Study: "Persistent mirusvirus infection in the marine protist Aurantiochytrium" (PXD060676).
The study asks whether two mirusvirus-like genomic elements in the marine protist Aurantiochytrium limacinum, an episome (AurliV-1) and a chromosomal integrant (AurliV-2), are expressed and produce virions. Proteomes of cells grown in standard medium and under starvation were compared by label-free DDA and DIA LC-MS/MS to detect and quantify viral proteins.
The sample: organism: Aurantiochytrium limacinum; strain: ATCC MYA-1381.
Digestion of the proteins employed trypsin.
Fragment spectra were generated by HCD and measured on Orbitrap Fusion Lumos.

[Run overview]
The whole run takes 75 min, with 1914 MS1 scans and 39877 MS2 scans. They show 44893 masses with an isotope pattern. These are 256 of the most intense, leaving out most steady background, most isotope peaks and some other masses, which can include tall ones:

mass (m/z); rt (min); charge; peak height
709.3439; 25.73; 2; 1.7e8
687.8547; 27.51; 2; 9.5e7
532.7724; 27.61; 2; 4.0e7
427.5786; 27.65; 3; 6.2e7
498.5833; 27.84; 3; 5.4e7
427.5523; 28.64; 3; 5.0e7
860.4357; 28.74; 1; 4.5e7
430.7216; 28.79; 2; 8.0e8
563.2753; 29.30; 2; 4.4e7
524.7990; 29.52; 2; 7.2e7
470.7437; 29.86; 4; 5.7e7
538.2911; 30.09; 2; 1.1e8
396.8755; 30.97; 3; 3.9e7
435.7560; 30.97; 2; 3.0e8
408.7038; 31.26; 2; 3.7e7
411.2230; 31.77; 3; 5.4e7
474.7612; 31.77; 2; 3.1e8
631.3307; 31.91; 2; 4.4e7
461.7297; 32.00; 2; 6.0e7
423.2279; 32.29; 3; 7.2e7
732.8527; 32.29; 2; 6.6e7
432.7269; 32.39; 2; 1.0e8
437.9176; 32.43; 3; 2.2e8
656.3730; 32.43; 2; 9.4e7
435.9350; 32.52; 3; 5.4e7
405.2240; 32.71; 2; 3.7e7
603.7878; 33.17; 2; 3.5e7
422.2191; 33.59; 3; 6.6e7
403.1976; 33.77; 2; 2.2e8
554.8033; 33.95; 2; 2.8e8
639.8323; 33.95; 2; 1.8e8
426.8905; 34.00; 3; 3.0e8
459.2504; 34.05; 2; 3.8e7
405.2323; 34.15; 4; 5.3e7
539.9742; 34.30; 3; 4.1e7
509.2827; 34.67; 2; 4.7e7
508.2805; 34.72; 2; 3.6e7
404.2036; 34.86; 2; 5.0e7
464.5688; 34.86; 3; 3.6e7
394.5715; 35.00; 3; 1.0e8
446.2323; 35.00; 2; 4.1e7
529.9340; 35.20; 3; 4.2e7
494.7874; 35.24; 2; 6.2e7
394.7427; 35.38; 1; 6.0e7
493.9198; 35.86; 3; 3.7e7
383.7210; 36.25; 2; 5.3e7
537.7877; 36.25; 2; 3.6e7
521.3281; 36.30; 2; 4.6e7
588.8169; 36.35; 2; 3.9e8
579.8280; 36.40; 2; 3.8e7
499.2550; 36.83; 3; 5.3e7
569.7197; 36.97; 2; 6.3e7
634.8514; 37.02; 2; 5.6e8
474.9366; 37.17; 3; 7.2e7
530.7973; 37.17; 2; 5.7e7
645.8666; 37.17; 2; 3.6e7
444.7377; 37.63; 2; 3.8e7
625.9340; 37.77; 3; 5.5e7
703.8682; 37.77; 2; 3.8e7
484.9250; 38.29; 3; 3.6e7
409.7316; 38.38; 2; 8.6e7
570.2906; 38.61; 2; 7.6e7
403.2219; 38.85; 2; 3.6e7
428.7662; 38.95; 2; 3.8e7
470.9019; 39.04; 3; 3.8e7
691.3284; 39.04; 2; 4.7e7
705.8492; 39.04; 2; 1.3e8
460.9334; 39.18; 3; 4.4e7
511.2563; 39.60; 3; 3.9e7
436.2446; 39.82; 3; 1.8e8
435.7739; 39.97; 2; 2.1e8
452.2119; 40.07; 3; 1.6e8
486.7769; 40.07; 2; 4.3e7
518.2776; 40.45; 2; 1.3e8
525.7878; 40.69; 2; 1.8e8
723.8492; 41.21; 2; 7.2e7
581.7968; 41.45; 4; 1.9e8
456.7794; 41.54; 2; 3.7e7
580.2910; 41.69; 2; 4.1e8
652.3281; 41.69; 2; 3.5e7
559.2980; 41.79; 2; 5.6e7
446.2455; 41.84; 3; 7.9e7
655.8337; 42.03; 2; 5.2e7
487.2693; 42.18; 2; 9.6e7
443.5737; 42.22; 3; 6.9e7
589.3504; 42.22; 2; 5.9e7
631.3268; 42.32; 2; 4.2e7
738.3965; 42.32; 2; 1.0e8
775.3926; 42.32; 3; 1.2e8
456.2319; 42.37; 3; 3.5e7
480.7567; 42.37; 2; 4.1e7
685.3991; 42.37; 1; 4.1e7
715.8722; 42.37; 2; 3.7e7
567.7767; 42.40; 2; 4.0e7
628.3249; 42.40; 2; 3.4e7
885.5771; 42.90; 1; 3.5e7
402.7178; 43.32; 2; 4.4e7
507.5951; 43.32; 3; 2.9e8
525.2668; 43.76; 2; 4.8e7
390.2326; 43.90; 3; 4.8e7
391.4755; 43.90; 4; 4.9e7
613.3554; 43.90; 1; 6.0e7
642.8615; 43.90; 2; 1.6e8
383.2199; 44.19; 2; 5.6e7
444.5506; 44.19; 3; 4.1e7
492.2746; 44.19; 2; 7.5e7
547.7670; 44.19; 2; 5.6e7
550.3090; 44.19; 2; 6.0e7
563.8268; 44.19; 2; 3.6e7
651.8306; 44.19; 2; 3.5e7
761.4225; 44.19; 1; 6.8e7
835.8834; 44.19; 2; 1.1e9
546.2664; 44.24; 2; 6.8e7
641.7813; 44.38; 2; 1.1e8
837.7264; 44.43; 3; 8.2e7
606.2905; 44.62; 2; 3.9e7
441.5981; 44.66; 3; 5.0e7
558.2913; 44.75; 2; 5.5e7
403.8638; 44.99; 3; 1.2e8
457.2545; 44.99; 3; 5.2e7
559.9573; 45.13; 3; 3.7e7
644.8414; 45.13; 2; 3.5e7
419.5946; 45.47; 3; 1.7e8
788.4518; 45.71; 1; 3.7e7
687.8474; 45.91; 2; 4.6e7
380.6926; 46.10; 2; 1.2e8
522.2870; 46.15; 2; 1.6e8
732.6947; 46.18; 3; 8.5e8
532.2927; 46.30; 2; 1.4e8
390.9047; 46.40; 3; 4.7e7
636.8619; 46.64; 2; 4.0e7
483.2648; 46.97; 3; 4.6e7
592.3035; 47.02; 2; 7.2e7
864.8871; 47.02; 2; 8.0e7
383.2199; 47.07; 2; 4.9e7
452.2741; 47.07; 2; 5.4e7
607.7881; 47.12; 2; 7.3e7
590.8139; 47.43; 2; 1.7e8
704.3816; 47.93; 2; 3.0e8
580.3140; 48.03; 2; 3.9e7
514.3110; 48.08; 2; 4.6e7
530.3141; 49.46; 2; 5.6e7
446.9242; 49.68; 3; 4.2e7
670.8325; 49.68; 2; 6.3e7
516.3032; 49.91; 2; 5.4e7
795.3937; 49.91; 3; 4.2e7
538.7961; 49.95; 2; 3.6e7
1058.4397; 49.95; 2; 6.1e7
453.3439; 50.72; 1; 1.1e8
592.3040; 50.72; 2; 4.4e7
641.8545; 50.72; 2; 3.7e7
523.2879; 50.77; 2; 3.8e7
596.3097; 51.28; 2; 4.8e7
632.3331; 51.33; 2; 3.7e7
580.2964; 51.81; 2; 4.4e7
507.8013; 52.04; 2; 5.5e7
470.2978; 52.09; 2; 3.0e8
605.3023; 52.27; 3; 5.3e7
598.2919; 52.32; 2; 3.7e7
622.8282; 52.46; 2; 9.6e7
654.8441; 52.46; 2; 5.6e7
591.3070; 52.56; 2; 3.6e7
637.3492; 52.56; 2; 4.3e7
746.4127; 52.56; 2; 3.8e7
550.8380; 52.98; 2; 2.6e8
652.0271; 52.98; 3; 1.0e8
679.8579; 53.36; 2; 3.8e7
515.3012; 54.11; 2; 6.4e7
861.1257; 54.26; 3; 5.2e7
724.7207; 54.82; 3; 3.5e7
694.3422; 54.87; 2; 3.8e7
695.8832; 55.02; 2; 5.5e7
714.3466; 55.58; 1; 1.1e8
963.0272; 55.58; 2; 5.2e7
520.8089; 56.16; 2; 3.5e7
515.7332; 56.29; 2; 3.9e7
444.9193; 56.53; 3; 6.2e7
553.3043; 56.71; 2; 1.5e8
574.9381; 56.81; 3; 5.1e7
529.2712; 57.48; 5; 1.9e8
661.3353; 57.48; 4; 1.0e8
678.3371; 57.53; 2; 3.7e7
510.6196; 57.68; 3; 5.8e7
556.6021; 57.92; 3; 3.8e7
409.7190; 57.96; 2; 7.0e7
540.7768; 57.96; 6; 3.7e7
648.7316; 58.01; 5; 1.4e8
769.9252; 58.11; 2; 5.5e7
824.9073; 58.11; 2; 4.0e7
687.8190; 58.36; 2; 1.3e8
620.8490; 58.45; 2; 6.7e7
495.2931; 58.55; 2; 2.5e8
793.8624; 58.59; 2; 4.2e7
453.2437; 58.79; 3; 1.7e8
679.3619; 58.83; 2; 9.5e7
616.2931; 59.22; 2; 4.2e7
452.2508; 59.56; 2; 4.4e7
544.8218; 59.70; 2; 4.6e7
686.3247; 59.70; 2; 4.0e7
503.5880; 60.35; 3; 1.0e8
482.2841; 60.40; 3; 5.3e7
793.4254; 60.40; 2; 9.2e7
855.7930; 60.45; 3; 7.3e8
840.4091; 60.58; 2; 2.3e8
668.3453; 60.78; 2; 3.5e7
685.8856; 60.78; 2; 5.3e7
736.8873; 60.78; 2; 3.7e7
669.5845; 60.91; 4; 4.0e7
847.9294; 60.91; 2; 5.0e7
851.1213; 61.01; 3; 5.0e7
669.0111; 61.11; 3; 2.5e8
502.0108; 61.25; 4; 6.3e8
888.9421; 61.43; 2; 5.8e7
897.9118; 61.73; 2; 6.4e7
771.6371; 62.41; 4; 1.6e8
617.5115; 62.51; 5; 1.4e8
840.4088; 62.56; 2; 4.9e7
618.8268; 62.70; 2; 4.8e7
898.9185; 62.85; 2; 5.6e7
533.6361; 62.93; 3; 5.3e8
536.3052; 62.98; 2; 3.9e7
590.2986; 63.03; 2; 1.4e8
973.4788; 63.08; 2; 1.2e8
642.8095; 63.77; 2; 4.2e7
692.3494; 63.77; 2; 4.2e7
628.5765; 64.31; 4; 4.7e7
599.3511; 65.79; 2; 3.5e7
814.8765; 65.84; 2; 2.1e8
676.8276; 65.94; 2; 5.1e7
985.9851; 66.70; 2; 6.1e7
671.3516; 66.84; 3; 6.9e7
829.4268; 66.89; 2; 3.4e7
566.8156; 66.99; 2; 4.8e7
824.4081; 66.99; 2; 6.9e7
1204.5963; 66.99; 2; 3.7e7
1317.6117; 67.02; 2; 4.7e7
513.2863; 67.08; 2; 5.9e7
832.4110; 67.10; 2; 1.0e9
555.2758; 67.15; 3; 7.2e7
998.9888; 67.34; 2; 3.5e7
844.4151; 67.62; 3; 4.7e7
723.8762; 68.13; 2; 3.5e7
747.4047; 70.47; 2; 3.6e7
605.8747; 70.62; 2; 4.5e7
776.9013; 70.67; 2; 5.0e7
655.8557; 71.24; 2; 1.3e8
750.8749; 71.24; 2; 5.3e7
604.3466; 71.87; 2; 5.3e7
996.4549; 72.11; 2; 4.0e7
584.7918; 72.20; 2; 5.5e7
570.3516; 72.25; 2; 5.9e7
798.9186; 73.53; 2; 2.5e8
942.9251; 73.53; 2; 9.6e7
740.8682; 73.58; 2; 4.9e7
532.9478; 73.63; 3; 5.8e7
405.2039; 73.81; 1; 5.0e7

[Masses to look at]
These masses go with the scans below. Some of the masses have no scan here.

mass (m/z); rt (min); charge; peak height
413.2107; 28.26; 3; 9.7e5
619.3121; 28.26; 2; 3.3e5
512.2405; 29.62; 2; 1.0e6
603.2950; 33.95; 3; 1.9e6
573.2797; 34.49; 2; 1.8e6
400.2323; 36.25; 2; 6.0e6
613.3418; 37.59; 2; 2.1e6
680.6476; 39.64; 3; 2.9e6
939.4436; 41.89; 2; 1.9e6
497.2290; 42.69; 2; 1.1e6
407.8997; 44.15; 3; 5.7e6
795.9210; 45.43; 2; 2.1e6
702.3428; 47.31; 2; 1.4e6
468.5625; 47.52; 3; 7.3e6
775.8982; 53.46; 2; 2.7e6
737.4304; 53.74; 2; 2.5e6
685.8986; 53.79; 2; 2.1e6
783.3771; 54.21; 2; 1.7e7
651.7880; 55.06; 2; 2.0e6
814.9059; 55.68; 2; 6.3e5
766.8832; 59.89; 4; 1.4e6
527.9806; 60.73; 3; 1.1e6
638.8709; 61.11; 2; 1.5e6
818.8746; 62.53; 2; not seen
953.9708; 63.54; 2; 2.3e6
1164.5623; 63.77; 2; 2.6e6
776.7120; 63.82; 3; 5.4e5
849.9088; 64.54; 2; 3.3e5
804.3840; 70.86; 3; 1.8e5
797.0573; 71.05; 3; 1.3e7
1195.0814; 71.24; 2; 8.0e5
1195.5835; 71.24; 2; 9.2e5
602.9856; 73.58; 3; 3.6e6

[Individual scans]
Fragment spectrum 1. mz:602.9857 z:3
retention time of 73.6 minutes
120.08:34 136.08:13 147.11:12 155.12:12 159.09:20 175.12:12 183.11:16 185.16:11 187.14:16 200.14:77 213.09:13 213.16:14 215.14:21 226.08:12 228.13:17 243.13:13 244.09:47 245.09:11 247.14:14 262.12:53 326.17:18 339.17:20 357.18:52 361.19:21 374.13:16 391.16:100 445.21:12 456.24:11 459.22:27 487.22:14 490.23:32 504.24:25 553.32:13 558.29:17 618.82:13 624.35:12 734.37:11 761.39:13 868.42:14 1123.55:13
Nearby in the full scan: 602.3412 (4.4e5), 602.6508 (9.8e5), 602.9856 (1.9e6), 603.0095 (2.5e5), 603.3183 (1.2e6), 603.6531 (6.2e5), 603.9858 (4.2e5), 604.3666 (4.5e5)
Peak assignments: 175.12 = y1, 326.17 = b3, 553.32 = y5, 624.35 = y6, 868.42 = y8
Matches:
#1 LPDSAIDLLDEAAAHVR via the M+1 peak | 0.80

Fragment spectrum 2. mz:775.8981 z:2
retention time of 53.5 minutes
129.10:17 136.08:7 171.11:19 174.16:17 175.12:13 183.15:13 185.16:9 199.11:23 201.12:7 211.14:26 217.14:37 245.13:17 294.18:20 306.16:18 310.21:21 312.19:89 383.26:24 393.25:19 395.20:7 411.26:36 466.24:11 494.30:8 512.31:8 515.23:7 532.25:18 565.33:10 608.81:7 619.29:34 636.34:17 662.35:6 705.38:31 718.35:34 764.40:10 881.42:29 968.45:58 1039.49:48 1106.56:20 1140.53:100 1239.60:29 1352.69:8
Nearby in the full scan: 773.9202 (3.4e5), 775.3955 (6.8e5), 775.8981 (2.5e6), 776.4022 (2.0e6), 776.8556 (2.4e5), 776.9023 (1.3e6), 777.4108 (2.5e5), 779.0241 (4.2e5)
Peak assignments: 136.08 = Y immonium, 171.11 = a2, 175.12 = y1, 183.15 = internal PL-CO, 199.11 = b2, 201.12 = internal VT, 211.14 = internal PL, 294.18 = b3-H2O, 306.16 = y2, 310.21 = internal PLV, 312.19 = b3, 383.26 = a4, 393.25 = b4-H2O, 411.26 = b4, 494.30 = b5-H2O, 512.31 = b5, 515.23 = y4-NH3, 532.25 = y4, 565.33 = b6-H2O, 619.29 = y5, 718.35 = y6, 881.42 = y7, 968.45 = y8, 1039.49 = y9, 1140.53 = y10, 1239.60 = y11, 1352.69 = y12
Matches:
#1 TPLVTASYVSPEMR | 0.99

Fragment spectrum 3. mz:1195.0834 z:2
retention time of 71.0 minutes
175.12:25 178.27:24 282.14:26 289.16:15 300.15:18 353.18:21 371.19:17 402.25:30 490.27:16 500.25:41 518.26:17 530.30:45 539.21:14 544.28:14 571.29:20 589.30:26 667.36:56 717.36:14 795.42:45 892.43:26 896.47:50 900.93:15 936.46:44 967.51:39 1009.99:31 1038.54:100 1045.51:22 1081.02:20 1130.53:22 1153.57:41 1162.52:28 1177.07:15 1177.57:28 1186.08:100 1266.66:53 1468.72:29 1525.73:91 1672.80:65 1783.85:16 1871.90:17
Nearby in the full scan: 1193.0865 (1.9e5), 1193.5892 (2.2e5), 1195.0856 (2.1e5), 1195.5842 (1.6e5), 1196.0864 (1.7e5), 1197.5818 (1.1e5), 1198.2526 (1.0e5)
Peak assignments: 175.12 = y1, 282.14 = b3-H2O, 289.16 = y2, 300.15 = b3, 353.18 = b4-H2O, 371.19 = b4, 402.25 = y3, 490.27 = a5, 500.25 = b5-H2O, 518.26 = b5, 530.30 = y4, 571.29 = b6-H2O, 589.30 = b6, 667.36 = y5, 717.36 = b7, 795.42 = y6, 892.43 = y16-NH3++, 896.47 = y7, 900.93 = y16++, 936.46 = y17++, 967.51 = y8, 1009.99 = y18++, 1038.54 = y9, 1045.51 = y19++, 1081.02 = y20++, 1153.57 = y10, 1186.08 = precursor-H2O++, 1266.66 = y11, 1468.72 = y13, 1525.73 = y14, 1672.80 = y15, 1783.85 = y16-NH3, 1871.90 = y17
Matches:
#1 EVAAFAQFGSDLDAATQHQLNR | 0.99

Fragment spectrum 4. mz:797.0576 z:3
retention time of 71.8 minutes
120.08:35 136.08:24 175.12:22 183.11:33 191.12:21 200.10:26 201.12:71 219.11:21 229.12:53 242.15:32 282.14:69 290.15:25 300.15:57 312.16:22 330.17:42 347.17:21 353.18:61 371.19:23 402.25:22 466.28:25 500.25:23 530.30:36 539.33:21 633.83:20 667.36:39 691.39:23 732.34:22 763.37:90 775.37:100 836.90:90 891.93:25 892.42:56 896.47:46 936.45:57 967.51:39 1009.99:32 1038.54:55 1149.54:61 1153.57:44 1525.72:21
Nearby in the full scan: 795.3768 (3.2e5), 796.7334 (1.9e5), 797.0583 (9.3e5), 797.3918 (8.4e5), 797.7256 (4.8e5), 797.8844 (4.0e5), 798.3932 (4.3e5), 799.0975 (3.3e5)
The same neutral mass as scan 3, in a different charge state. Recurring here: that scan's y5, y7, y8, y9, y10, y14, y17++ and y18++.
Peak assignments: 120.08 = F immonium, 175.12 = y1, 191.12 = internal AF-CO, 200.10 = internal AQ, 201.12 = a2, 219.11 = internal AF, 229.12 = b2, 242.15 = internal QL, 282.14 = b3-H2O, 290.15 = internal AAF, 300.15 = b3, 347.17 = internal FAQ, 353.18 = b4-H2O, 371.19 = b4, 402.25 = y3, 500.25 = b5-H2O, 530.30 = y4, 633.83 = y11++, 667.36 = y5, 763.37 = y14++, 836.90 = y15++, 891.93 = y16-H2O++, 892.42 = y16-NH3++, 896.47 = y7, 936.45 = y17++, 967.51 = y8, 1009.99 = y18++, 1038.54 = y9, 1153.57 = y10, 1525.72 = y14
Matches:
#1 EVAAFAQFGSDLDAATQHQLNR | 0.99

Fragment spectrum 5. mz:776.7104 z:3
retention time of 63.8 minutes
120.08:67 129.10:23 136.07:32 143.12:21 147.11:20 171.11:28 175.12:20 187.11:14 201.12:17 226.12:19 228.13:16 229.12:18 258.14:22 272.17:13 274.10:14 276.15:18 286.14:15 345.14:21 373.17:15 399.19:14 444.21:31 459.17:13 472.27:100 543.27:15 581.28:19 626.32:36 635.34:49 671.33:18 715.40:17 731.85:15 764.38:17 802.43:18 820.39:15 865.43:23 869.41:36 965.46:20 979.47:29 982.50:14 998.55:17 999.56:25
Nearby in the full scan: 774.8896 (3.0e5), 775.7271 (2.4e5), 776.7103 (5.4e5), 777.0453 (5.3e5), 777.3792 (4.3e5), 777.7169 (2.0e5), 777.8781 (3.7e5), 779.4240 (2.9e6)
Peak assignments: 120.08 = F immonium, 129.10 = y1-H2O, 136.07 = Y immonium, 143.12 = a2, 147.11 = y1, 171.11 = b2, 201.12 = internal VE-CO, 228.13 = internal VQ, 229.12 = internal VE, 258.14 = b3, 274.10 = internal ASD, 276.15 = y2, 286.14 = internal DAV, 345.14 = internal NTE, 373.17 = b4, 444.21 = b5, 472.27 = y4, 543.27 = b6, 635.34 = y5, 671.33 = b7, 764.38 = y6, 820.39 = y15-H2O++, 865.43 = y7, 979.47 = y8
Matches:
#1 VASDAVQVFGGNGFNTEYPVEK | 0.99

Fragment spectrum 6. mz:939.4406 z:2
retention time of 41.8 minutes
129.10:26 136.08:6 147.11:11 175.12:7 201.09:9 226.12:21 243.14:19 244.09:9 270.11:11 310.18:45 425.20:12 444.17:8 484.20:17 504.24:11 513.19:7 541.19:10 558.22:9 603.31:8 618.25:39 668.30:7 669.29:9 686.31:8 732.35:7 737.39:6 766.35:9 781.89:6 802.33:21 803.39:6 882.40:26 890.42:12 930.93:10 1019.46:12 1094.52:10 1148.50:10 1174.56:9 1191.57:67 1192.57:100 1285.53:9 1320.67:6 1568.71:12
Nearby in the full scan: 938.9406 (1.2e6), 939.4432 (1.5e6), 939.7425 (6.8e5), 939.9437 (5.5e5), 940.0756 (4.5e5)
Peak assignments: 129.10 = y1-H2O, 136.08 = Y immonium, 147.11 = y1, 201.09 = b2, 226.12 = internal PAG, 244.09 = internal DGA, 310.18 = y2, 425.20 = y3, 444.17 = b5, 541.19 = b6-NH3, 558.22 = b6, 668.30 = b7-H2O, 686.31 = b7, 1094.52 = y10, 1191.57 = y11, 1192.57 = y11 13C
Matches:
#1 AEDGANKPPAGELCVDYK via the M+1 peak | 0.90

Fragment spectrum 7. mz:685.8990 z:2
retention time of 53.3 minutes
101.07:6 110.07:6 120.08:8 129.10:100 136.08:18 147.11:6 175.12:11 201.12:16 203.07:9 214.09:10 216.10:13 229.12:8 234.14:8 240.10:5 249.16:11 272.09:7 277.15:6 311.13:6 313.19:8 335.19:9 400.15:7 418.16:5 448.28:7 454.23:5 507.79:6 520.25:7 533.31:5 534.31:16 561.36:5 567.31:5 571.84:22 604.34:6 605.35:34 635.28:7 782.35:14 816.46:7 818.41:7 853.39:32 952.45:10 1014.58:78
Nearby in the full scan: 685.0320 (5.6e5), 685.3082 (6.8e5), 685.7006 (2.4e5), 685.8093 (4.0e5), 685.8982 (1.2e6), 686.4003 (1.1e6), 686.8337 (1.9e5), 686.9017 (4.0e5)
Peak assignments: 129.10 = y1-H2O, 147.11 = y1, 201.12 = a2, 229.12 = b2, 234.14 = y2, 335.19 = y3, 448.28 = y4, 454.23 = internal PENI, 507.79 = y9++, 561.36 = y5, 567.31 = internal PENIL, 571.84 = y10++, 1014.58 = y9
Matches:
#1 DLKPENILLTSK | 0.50
#2 DIKPENLLLTSK | 0.50

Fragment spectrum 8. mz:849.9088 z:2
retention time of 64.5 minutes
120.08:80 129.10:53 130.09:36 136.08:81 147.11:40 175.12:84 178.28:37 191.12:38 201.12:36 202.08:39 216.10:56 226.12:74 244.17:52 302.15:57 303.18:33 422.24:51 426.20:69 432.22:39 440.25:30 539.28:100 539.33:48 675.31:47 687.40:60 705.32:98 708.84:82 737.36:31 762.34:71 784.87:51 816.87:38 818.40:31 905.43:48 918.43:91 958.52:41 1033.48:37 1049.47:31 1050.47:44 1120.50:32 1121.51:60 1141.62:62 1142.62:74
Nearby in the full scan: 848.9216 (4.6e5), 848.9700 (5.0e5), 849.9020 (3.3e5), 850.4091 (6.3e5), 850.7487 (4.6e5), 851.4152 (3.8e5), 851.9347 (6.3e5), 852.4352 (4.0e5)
Peak assignments: 136.08 = Y immonium, 175.12 = y1, 202.08 = internal SGG, 302.15 = b3, 303.18 = y3, 432.22 = y4, 675.31 = y7, 762.34 = y8, 918.43 = y10, 1049.47 = y11, 1050.47 = y11 13C, 1120.50 = y12, 1121.51 = y12 13C
Matches:
#1 GIMYLAMGVSGGEEGAR via the M+1 peak | 0.99

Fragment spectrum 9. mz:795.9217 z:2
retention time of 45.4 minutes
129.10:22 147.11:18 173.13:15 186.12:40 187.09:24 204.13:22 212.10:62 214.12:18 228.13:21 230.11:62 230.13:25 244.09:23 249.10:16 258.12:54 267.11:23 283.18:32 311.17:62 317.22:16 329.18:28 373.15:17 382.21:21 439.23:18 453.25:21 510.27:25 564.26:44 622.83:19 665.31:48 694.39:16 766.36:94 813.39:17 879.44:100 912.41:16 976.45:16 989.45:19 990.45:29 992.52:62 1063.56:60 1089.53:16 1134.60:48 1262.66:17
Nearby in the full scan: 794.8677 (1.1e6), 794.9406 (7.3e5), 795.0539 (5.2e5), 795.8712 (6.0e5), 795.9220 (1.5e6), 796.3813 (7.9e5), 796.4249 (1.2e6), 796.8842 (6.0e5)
Peak assignments: 129.10 = y1-H2O, 147.11 = y1, 212.10 = b3-H2O, 228.13 = internal VQ, 230.11 = b3, 311.17 = b4-H2O, 329.18 = b4, 439.23 = b5-H2O, 510.27 = b6-H2O, 564.26 = y6, 622.83 = y13-H2O++, 665.31 = y7, 694.39 = b8-H2O, 766.36 = y8, 879.44 = y9, 992.52 = y10, 1063.56 = y11, 1134.60 = y12, 1262.66 = y13
Matches:
#1 GATVQAAILTTGSDSAK | 0.99

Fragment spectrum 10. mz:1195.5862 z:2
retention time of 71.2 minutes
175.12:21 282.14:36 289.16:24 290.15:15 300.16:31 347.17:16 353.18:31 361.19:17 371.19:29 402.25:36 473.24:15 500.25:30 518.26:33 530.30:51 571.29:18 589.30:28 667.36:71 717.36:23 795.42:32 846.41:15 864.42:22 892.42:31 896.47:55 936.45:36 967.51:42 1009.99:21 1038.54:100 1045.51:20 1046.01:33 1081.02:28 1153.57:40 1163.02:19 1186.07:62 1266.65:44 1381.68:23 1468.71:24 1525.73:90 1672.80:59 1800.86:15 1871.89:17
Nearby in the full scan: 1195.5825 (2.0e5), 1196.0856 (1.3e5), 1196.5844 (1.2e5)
Peak assignments: 175.12 = y1, 282.14 = b3-H2O, 289.16 = y2, 290.15 = internal AAF, 300.16 = b3, 347.17 = internal FAQ, 353.18 = b4-H2O, 361.19 = internal AAFA, 371.19 = b4, 402.25 = y3, 500.25 = b5-H2O, 518.26 = b5, 530.30 = y4, 571.29 = b6-H2O, 589.30 = b6, 667.36 = y5, 717.36 = b7, 795.42 = y6, 846.41 = b8-H2O, 864.42 = b8, 892.42 = y16-NH3++, 896.47 = y7, 936.45 = y17++, 967.51 = y8, 1009.99 = y18++, 1038.54 = y9, 1045.51 = y19++, 1046.01 = y19++ 13C, 1081.02 = y20++, 1153.57 = y10, 1186.07 = precursor-H2O++, 1266.65 = y11, 1381.68 = y12, 1468.71 = y13, 1525.73 = y14, 1672.80 = y15, 1800.86 = y16, 1871.89 = y17
Matches:
#1 EVAAFAQFGSDLDAATQHQLNR via the M+1 peak | 0.99

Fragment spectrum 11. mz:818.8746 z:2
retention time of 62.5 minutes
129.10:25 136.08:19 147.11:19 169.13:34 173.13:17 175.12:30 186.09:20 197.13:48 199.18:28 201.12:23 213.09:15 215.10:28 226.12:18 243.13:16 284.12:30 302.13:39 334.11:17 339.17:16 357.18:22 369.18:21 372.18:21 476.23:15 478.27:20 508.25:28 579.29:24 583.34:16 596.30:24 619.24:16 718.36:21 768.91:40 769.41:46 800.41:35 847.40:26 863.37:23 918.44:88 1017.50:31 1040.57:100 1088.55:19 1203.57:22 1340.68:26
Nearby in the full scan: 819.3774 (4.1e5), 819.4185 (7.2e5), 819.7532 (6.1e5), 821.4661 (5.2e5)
Peak assignments: 129.10 = y1-H2O, 147.11 = y1, 215.10 = b2, 284.12 = b3-H2O, 302.13 = b3, 334.11 = internal DSM, 357.18 = internal DAVA, 372.18 = internal EIE, 476.23 = y4, 619.24 = b6, 718.36 = y6, 847.40 = y7, 918.44 = y8, 1017.50 = y9, 1088.55 = y10, 1203.57 = y11
Matches:
#1 VDSMDAVAEIEEAEK via the M+1 peak | 0.99

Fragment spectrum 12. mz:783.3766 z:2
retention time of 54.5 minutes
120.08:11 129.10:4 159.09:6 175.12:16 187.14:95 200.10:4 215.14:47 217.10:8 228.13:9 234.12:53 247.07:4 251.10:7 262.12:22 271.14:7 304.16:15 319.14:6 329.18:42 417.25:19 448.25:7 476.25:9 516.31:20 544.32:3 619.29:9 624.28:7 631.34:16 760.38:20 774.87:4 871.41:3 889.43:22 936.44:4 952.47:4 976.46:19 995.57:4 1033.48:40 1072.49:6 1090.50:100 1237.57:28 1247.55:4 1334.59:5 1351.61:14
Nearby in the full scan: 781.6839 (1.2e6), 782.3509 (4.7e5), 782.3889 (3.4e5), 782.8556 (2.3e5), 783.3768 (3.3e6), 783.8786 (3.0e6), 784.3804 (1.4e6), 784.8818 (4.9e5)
Peak assignments: 120.08 = F immonium, 175.12 = y1, 187.14 = a2, 215.14 = b2, 228.13 = internal LN, 234.12 = internal NF-CO, 262.12 = internal NF, 304.16 = y2, 319.14 = internal NFG, 329.18 = b3, 417.25 = y3, 448.25 = a4, 476.25 = b4, 516.31 = y4, 619.29 = y11++, 631.34 = y5, 760.38 = y6, 774.87 = precursor-NH3++, 871.41 = y7-H2O, 889.43 = y7, 976.46 = y8, 1033.48 = y9, 1072.49 = y10-H2O, 1090.50 = y10, 1237.57 = y11, 1334.59 = y12-NH3, 1351.61 = y12
Matches:
#1 TLNFGGSQ[+0.9840]EDVIER | 0.99

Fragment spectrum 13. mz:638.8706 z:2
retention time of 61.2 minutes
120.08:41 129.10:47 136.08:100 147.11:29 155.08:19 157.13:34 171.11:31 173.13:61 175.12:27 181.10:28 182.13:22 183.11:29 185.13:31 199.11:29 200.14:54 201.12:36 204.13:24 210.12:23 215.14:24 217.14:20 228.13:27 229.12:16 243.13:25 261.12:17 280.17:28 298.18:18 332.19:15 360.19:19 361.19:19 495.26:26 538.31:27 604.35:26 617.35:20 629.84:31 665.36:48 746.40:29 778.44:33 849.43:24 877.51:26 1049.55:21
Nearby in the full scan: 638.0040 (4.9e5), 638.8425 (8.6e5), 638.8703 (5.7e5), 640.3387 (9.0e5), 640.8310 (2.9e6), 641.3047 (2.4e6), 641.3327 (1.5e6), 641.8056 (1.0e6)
Peak assignments: 129.10 = y1-H2O, 136.08 = Y immonium, 147.11 = y1, 157.13 = internal LA-CO, 171.11 = internal AV, 173.13 = a2, 181.10 = internal PT-H2O, 183.11 = b2-H2O, 185.13 = internal LA, 199.11 = internal PT, 201.12 = b2, 204.13 = y2, 280.17 = b3-H2O, 298.18 = b3, 332.19 = y3, 495.26 = y4, 538.31 = y10++, 665.36 = y6, 778.44 = y7, 877.51 = y8
Matches:
#1 SLPTVLAVYQGK via the M+1 peak | 0.99

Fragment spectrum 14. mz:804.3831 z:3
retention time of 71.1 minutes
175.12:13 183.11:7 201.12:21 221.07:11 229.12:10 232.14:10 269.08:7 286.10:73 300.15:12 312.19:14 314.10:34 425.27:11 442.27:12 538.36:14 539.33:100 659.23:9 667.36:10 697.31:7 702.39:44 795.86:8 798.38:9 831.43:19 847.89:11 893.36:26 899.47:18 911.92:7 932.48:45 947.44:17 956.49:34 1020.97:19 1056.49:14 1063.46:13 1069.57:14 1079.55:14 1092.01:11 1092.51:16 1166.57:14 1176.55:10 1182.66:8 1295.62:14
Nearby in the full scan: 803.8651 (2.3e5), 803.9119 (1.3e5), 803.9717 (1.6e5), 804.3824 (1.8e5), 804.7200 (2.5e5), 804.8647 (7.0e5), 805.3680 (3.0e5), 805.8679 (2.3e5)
Peak assignments: 175.12 = y1, 201.12 = a2, 229.12 = b2, 300.15 = b3, 667.36 = y5, 798.38 = precursor-H2O+++, 847.89 = y15++, 911.92 = y16++, 947.44 = y17++, 1020.97 = y18++, 1056.49 = y19++, 1092.01 = y20++, 1092.51 = y20++ 13C
Matches:
#1 EVAAFAQFGSDLDAATQHQLNR with a sodium ion in place of a proton (+21.982 Da) (unlocalised) | 0.40

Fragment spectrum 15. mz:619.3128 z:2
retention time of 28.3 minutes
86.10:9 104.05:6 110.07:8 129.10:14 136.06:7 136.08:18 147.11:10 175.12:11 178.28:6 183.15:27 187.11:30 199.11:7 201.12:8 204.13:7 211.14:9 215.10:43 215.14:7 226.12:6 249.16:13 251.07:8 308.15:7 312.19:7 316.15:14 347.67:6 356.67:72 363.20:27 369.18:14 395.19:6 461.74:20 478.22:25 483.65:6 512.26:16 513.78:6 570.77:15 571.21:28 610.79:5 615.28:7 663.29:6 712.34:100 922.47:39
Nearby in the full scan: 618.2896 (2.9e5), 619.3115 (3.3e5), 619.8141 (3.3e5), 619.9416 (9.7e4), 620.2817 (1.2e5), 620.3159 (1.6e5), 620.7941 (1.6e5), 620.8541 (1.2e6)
Peak assignments: 86.10 = L/I immonium, 110.07 = H immonium, 175.12 = y1, 183.15 = internal PI-CO, 187.11 = a2, 199.11 = internal TP, 201.12 = internal VT, 211.14 = internal PI, 215.10 = b2, 308.15 = y5++, 312.19 = internal TPI, 316.15 = b3, 347.67 = y6-H2O++, 356.67 = y6++, 363.20 = y3, 395.19 = b4-H2O, 461.74 = y8++, 478.22 = y4, 512.26 = y9++, 610.79 = precursor-NH3++, 615.28 = y5, 712.34 = y6, 922.47 = y8
Matches:
#1 DVTPIPHDSTR | 0.99

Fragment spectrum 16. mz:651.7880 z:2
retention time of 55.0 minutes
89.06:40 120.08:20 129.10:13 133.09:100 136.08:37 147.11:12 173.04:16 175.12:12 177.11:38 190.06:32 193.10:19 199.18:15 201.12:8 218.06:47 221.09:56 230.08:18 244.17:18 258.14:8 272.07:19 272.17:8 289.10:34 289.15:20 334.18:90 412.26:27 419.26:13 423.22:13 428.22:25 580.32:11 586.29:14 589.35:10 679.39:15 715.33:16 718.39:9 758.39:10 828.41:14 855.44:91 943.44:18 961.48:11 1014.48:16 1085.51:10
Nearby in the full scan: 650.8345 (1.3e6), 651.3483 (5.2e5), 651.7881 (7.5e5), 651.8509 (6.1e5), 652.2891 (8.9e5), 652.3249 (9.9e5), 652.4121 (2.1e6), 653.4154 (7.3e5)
Peak assignments: no assignments
Matches: not identified

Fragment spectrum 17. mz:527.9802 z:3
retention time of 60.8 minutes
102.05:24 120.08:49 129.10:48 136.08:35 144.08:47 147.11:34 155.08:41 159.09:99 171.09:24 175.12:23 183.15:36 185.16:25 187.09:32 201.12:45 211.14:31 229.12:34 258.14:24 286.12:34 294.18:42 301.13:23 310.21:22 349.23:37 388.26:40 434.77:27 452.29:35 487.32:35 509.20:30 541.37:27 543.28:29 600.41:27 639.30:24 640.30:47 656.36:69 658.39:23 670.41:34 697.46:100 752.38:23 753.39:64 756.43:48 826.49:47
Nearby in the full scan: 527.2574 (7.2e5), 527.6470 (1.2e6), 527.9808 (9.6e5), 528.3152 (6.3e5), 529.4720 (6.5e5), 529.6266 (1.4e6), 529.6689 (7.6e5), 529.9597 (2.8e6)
Peak assignments: 102.05 = E immonium, 129.10 = y1-H2O, 147.11 = y1, 211.14 = b2-NH3, 310.21 = internal PLV, 349.23 = y7++, 388.26 = y4, 452.29 = internal PLVAA, 487.32 = y5, 543.28 = b5, 600.41 = y6, 656.36 = b6, 697.46 = y7
Matches:
#1 VKEADIVEPLVAAVK via the M+1 peak | 0.99

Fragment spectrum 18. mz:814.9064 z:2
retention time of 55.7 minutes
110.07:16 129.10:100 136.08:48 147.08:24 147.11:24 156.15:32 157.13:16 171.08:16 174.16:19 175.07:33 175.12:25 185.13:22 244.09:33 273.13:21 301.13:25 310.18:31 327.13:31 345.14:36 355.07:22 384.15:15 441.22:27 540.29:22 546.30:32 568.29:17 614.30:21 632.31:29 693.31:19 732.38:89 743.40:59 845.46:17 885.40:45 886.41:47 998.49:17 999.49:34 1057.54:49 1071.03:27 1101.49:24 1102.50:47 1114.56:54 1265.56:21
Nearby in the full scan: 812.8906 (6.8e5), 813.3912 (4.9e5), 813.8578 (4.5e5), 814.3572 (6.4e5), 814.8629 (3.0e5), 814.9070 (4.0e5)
Peak assignments: 157.13 = a2, 175.12 = y1, 185.13 = b2, 244.09 = internal AGD, 546.30 = y5, 732.38 = y6, 845.46 = y7, 1057.54 = y9, 1114.56 = y10
Matches:
#1 IAGDGTGPDIWNASVR | 0.90

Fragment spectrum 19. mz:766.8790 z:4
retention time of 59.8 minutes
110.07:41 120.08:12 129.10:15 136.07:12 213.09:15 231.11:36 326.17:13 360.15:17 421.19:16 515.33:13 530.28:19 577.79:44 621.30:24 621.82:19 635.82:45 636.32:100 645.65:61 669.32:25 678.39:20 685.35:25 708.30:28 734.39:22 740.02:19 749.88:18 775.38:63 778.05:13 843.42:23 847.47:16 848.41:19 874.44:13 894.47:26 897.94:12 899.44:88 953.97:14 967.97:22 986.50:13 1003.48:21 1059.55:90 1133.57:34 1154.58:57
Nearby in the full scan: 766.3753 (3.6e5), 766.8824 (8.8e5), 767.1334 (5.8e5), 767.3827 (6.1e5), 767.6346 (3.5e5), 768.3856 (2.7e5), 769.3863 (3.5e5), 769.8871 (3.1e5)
Peak assignments: no assignments
Matches: not identified

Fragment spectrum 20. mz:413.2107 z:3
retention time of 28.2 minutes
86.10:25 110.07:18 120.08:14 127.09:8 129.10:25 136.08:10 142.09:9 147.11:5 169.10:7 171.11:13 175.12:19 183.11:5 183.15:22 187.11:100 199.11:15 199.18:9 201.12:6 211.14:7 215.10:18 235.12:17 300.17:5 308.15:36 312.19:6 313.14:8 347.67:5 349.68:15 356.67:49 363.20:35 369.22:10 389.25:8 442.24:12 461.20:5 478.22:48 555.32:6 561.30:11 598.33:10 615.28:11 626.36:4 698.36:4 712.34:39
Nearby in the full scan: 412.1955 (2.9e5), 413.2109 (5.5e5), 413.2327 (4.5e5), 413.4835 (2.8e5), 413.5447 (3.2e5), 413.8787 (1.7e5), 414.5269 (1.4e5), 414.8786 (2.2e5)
Same neutral mass as scan 15, at another charge and at about the same time. Recurring here: that scan's b2, y1, y3, y4, y5, y5++, y6 and y6++.
Peak assignments: 86.10 = L/I immonium, 110.07 = H immonium, 171.11 = internal TP-CO, 175.12 = y1, 183.11 = internal VT-H2O, 183.15 = internal PI-CO, 187.11 = a2, 199.11 = internal TP, 201.12 = internal VT, 211.14 = internal PI, 215.10 = b2, 235.12 = internal PH, 308.15 = y5++, 312.19 = internal TPI, 347.67 = y6-H2O++, 356.67 = y6++, 363.20 = y3, 461.20 = y4-NH3, 478.22 = y4, 615.28 = y5, 712.34 = y6
Matches:
#1 DVTPIPHDSTR | 0.99

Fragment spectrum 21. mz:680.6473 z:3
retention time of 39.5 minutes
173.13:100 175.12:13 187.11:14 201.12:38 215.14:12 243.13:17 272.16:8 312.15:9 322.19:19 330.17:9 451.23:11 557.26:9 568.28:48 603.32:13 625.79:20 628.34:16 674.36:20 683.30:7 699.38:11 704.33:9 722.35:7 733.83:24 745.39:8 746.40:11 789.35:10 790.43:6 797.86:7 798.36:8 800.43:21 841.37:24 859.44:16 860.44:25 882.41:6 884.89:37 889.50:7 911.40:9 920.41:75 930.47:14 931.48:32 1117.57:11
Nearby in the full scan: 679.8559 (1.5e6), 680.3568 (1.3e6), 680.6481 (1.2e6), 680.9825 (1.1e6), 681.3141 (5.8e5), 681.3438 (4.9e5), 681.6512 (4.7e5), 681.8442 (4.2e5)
Peak assignments: 173.13 = a2, 175.12 = y1, 201.12 = b2, 272.16 = b3, 322.19 = y2, 451.23 = y3, 557.26 = b6-NH3, 568.28 = y9++, 625.79 = y10++, 683.30 = y11++, 722.35 = y5, 733.83 = y12++, 789.35 = y13-NH3++, 797.86 = y13++, 798.36 = y13++ 13C, 841.37 = y14++, 884.89 = y15++, 911.40 = y16-H2O++, 920.41 = y16++
Matches:
#1 SIASSQTDDGQIDRN[+0.9840]EFR | 0.90
#2 SIASSQTDDGQ[+0.9840]IDRNEFR | 0.05

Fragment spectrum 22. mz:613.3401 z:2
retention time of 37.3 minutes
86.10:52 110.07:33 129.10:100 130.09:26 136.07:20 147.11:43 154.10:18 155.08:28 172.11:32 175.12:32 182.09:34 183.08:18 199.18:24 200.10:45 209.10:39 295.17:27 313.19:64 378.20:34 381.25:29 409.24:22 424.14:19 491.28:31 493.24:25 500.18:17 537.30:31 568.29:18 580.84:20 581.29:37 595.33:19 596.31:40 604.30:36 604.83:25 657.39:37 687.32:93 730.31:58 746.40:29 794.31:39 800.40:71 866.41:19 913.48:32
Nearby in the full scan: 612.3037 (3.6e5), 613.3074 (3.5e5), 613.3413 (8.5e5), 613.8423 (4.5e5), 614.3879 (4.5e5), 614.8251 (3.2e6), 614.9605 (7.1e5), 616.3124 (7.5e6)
Peak assignments: 86.10 = L/I immonium, 110.07 = H immonium, 129.10 = y1-H2O, 130.09 = y1-NH3, 147.11 = y1, 209.10 = b2, 568.29 = b5, 580.84 = precursor-CH4SO++, 657.39 = y7, 866.41 = b9
Matches:
#1 HAM[+15.9949]IVPGSGLVK via the M+1 peak | 0.60

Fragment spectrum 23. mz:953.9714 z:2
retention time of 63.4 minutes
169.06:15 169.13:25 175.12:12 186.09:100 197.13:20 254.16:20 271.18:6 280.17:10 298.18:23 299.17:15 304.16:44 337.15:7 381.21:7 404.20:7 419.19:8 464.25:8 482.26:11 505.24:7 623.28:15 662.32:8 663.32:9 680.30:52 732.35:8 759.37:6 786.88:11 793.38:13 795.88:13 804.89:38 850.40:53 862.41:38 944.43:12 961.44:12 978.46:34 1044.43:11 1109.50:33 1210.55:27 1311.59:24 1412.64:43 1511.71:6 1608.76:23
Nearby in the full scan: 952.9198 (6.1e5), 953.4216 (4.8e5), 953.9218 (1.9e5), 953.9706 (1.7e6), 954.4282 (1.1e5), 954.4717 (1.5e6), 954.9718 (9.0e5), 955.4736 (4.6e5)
Peak assignments: 169.06 = b2-NH3, 169.13 = internal PV-CO, 175.12 = y1, 186.09 = b2, 197.13 = internal PV, 271.18 = a3, 280.17 = internal PVT-H2O, 298.18 = internal PVT, 299.17 = b3, 304.16 = y2, 419.19 = y3, 623.28 = y5, 680.30 = y6, 793.38 = y7, 795.88 = y15-H2O++, 804.89 = y15++, 850.40 = y8, 961.44 = y9-NH3, 978.46 = y9, 1109.50 = y10, 1210.55 = y11, 1311.59 = y12, 1412.64 = y13, 1511.71 = y14, 1608.76 = y15
Matches:
#1 ANIPVTTTMQGLGGFDER | 0.99

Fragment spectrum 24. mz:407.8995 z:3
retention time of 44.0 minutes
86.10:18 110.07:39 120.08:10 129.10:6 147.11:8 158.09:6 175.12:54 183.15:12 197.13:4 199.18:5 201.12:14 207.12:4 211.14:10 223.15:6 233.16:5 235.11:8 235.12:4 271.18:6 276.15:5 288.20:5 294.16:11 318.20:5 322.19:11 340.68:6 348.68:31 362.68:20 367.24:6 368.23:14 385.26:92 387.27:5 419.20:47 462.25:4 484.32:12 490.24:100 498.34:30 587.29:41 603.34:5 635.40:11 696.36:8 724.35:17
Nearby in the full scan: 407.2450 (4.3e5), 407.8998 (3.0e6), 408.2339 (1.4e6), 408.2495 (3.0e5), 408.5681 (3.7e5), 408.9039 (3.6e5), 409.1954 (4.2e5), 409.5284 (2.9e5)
Peak assignments: no assignments
Matches: no peptide assigned

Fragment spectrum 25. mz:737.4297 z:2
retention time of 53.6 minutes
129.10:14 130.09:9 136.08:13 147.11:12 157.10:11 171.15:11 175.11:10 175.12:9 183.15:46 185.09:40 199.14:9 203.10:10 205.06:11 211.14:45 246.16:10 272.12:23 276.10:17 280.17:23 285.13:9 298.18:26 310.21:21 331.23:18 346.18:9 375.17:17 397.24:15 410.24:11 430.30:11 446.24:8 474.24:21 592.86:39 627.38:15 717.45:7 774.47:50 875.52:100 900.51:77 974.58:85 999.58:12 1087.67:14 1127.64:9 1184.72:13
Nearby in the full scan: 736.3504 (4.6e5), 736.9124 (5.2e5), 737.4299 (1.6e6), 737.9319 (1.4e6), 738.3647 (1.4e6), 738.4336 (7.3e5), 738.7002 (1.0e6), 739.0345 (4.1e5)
Peak assignments: 129.10 = y1-H2O, 130.09 = y1-NH3, 147.11 = y1, 171.15 = internal VV-CO, 175.11 = a2, 183.15 = internal PI-CO, 185.09 = b2-H2O, 199.14 = internal VV, 203.10 = b2, 211.14 = internal PI, 272.12 = b3-H2O, 280.17 = internal SPI-H2O, 298.18 = internal SPI, 310.21 = internal PIV, 331.23 = y3, 397.24 = internal SPIV, 430.30 = y4, 592.86 = y12++, 627.38 = y13-H2O++, 717.45 = y7, 774.47 = y8, 875.52 = y9, 974.58 = y10, 1087.67 = y11, 1184.72 = y12
Matches:
#1 TTSPIVTGTSVVALK | 0.99

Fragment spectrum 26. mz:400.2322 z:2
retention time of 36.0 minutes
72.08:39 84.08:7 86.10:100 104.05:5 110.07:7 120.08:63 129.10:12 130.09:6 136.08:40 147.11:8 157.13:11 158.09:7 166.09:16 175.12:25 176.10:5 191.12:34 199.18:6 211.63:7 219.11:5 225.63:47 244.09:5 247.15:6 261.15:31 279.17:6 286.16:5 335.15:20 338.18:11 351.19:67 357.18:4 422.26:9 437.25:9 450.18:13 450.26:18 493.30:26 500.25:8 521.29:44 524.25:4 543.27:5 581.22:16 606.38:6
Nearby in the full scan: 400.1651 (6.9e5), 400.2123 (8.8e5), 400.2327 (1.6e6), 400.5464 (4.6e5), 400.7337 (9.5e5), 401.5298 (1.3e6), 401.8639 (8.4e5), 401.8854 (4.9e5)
Peak assignments: 72.08 = V immonium, 86.10 = L/I immonium, 110.07 = H immonium, 120.08 = F immonium, 166.09 = y1, 225.63 = b4++, 261.15 = b5++, 279.17 = y2, 351.19 = b3, 422.26 = a4, 450.26 = b4, 493.30 = a5, 521.29 = b5
Matches:
#1 RGHVAIF | 0.85

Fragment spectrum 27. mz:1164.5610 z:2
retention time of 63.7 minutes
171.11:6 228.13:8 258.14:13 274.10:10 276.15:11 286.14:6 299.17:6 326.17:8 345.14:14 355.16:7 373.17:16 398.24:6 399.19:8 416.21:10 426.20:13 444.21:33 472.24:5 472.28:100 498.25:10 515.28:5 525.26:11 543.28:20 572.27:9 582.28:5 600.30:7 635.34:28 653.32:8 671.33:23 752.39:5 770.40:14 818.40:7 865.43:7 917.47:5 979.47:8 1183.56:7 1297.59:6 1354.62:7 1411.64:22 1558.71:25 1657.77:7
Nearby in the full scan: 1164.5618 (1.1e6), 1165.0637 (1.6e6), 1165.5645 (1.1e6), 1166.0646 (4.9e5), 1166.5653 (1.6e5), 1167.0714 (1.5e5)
Same neutral mass as scan 5, in a different charge state and at about the same time. The peaks in common include that scan's b5, b6, b7, y2, y4, y5, y7 and y8.
Peak assignments: 171.11 = b2, 228.13 = internal VQ, 258.14 = b3, 274.10 = internal ASD, 276.15 = y2, 286.14 = internal DAV, 299.17 = internal AVQ, 326.17 = internal PVE, 345.14 = internal NTE, 355.16 = b4-H2O, 373.17 = b4, 398.24 = internal AVQV, 416.21 = a5, 426.20 = b5-H2O, 444.21 = b5, 472.28 = y4, 515.28 = a6, 525.26 = b6-H2O, 543.28 = b6, 635.34 = y5, 653.32 = b7-H2O, 671.33 = b7, 752.39 = b8-H2O, 770.40 = b8, 865.43 = y7, 917.47 = b9, 979.47 = y8, 1183.56 = y10, 1297.59 = y11, 1354.62 = y12, 1411.64 = y13, 1558.71 = y14, 1657.77 = y15
Matches:
#1 VASDAVQVFGGNGFNTEYPVEK | 0.99

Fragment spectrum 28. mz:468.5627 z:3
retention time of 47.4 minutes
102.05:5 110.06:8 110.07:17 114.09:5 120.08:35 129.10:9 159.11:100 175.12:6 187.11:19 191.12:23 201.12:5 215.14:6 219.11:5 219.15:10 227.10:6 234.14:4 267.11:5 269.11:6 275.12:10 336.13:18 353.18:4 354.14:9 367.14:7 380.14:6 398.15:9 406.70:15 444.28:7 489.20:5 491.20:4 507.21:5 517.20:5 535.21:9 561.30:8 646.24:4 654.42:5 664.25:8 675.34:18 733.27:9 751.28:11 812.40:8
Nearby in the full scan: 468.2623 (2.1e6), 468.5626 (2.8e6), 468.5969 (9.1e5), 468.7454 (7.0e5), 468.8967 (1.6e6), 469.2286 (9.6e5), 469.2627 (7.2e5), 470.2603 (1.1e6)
Peak assignments: 102.05 = E immonium, 110.07 = H immonium, 120.08 = F immonium, 175.12 = y1, 191.12 = a2, 219.11 = b2, 406.70 = y7++, 561.30 = y5, 675.34 = y6, 812.40 = y7
Matches:
#1 AFELMHNGESLR | 0.90

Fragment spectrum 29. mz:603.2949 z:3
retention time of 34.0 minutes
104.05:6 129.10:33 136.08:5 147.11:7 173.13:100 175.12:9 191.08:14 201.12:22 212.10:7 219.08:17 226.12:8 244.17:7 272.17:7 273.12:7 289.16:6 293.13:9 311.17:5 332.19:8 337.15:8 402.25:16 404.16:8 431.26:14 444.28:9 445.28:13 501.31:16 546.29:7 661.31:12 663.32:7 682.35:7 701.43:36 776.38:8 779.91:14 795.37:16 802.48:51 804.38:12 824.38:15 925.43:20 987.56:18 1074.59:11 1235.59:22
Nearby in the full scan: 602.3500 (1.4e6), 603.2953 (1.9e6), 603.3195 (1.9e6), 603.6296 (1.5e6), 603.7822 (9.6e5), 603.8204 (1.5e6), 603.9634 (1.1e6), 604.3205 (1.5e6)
Peak assignments: 129.10 = y1-H2O, 136.08 = Y immonium, 147.11 = y1, 173.13 = a2, 201.12 = b2, 212.10 = internal PN, 311.17 = internal PNV, 332.19 = y4, 431.26 = y5, 546.29 = y6, 661.31 = y7, 682.35 = y13++, 795.37 = y15-H2O++, 804.38 = y15++, 824.38 = y8, 925.43 = y9, 1235.59 = y12
Matches:
#1 TVEDKPNVTYDDVGGAK | 0.99

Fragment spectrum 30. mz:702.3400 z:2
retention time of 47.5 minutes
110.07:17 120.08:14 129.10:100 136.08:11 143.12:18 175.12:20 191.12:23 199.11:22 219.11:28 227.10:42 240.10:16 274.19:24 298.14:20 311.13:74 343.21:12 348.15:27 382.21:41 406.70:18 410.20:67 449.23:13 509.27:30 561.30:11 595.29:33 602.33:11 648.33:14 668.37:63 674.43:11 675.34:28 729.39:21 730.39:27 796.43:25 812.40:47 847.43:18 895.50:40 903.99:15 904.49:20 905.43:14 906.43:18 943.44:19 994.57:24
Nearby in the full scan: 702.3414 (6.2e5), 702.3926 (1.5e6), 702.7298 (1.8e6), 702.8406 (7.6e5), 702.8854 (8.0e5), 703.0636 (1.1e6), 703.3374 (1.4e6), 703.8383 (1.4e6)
Same neutral mass as scan 28, at another charge and at about the same time. The peaks in common include that scan's b2, y1, y5, y6, y7 and y7++.
Peak assignments: 110.07 = H immonium, 120.08 = F immonium, 175.12 = y1, 191.12 = a2, 219.11 = b2, 348.15 = b3, 406.70 = y7++, 561.30 = y5, 675.34 = y6, 812.40 = y7, 943.44 = y8
Matches:
#1 AFELMHNGESLR | 0.99

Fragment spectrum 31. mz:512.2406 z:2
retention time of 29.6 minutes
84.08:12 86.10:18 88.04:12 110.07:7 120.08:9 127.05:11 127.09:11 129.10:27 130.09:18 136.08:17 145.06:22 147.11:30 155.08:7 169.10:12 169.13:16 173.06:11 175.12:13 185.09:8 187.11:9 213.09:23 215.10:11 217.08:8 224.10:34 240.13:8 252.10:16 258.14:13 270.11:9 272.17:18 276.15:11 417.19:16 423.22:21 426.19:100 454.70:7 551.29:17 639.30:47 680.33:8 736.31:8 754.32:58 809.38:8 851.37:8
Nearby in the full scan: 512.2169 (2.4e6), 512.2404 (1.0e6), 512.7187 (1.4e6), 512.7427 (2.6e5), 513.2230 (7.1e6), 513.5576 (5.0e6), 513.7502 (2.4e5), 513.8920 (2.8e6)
Peak assignments: 88.04 = D immonium, 120.08 = F immonium, 175.12 = y1, 187.11 = a2, 215.10 = b2, 551.29 = y5, 680.33 = y6, 809.38 = y7
Matches:
#1 VDEEGATFR | 0.85

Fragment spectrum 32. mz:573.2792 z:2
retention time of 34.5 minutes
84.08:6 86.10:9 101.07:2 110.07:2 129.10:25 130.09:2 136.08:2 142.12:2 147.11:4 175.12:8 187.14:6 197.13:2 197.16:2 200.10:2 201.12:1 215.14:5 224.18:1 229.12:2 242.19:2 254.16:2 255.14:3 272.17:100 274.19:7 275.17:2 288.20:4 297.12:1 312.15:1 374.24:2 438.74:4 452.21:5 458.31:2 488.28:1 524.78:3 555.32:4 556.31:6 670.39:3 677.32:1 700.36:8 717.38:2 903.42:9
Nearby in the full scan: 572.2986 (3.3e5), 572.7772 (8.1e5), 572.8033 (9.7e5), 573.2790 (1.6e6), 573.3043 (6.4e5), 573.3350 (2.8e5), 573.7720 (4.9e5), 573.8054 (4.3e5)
Peak assignments: 86.10 = L/I immonium, 175.12 = y1, 187.14 = a2, 197.13 = b2-H2O, 215.14 = b2, 274.19 = y2, 312.15 = b3-H2O, 488.28 = y4, 700.36 = y6
Matches:
#1 LTDDPDVDVR via the M+1 peak | 0.99

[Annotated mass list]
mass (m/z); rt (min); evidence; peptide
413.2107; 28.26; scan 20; DVTPIPHDSTR
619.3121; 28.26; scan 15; DVTPIPHDSTR
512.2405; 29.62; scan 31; VDEEGATFR
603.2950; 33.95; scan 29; TVEDKPNVTYDDVGGAK
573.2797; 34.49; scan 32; LTDDPDVDVR via the M+1 peak
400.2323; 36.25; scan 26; RGHVAIF
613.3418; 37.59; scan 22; HAM[+15.9949]IVPGSGLVK via the M+1 peak (uncertain)
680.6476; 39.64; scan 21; SIASSQTDDGQIDRN[+0.9840]EFR (site uncertain)
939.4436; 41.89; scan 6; AEDGANKPPAGELCVDYK via the M+1 peak
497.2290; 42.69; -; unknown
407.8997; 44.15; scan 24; unknown
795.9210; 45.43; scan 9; GATVQAAILTTGSDSAK
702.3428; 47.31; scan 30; AFELMHNGESLR
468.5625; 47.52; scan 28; AFELMHNGESLR
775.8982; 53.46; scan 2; TPLVTASYVSPEMR
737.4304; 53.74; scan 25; TTSPIVTGTSVVALK
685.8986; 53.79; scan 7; DLKPENILLTSK (I or L uncertain)
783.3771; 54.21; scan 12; TLNFGGSQ[+0.9840]EDVIER
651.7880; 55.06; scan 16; unknown
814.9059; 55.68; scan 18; IAGDGTGPDIWNASVR
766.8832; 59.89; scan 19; unknown
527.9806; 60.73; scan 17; VKEADIVEPLVAAVK via the M+1 peak
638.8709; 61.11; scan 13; SLPTVLAVYQGK via the M+1 peak
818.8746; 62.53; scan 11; VDSMDAVAEIEEAEK via the M+1 peak
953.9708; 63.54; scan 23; ANIPVTTTMQGLGGFDER
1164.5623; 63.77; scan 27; VASDAVQVFGGNGFNTEYPVEK
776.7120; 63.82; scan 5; VASDAVQVFGGNGFNTEYPVEK
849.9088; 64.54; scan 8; GIMYLAMGVSGGEEGAR via the M+1 peak
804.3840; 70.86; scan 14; EVAAFAQFGSDLDAATQHQLNR with a sodium ion in place of a proton (+21.982 Da); the site is not settled (only a guess)
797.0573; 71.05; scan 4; EVAAFAQFGSDLDAATQHQLNR
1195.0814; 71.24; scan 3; EVAAFAQFGSDLDAATQHQLNR
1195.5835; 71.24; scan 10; EVAAFAQFGSDLDAATQHQLNR via the M+1 peak
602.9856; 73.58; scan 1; LPDSAIDLLDEAAAHVR via the M+1 peak (uncertain)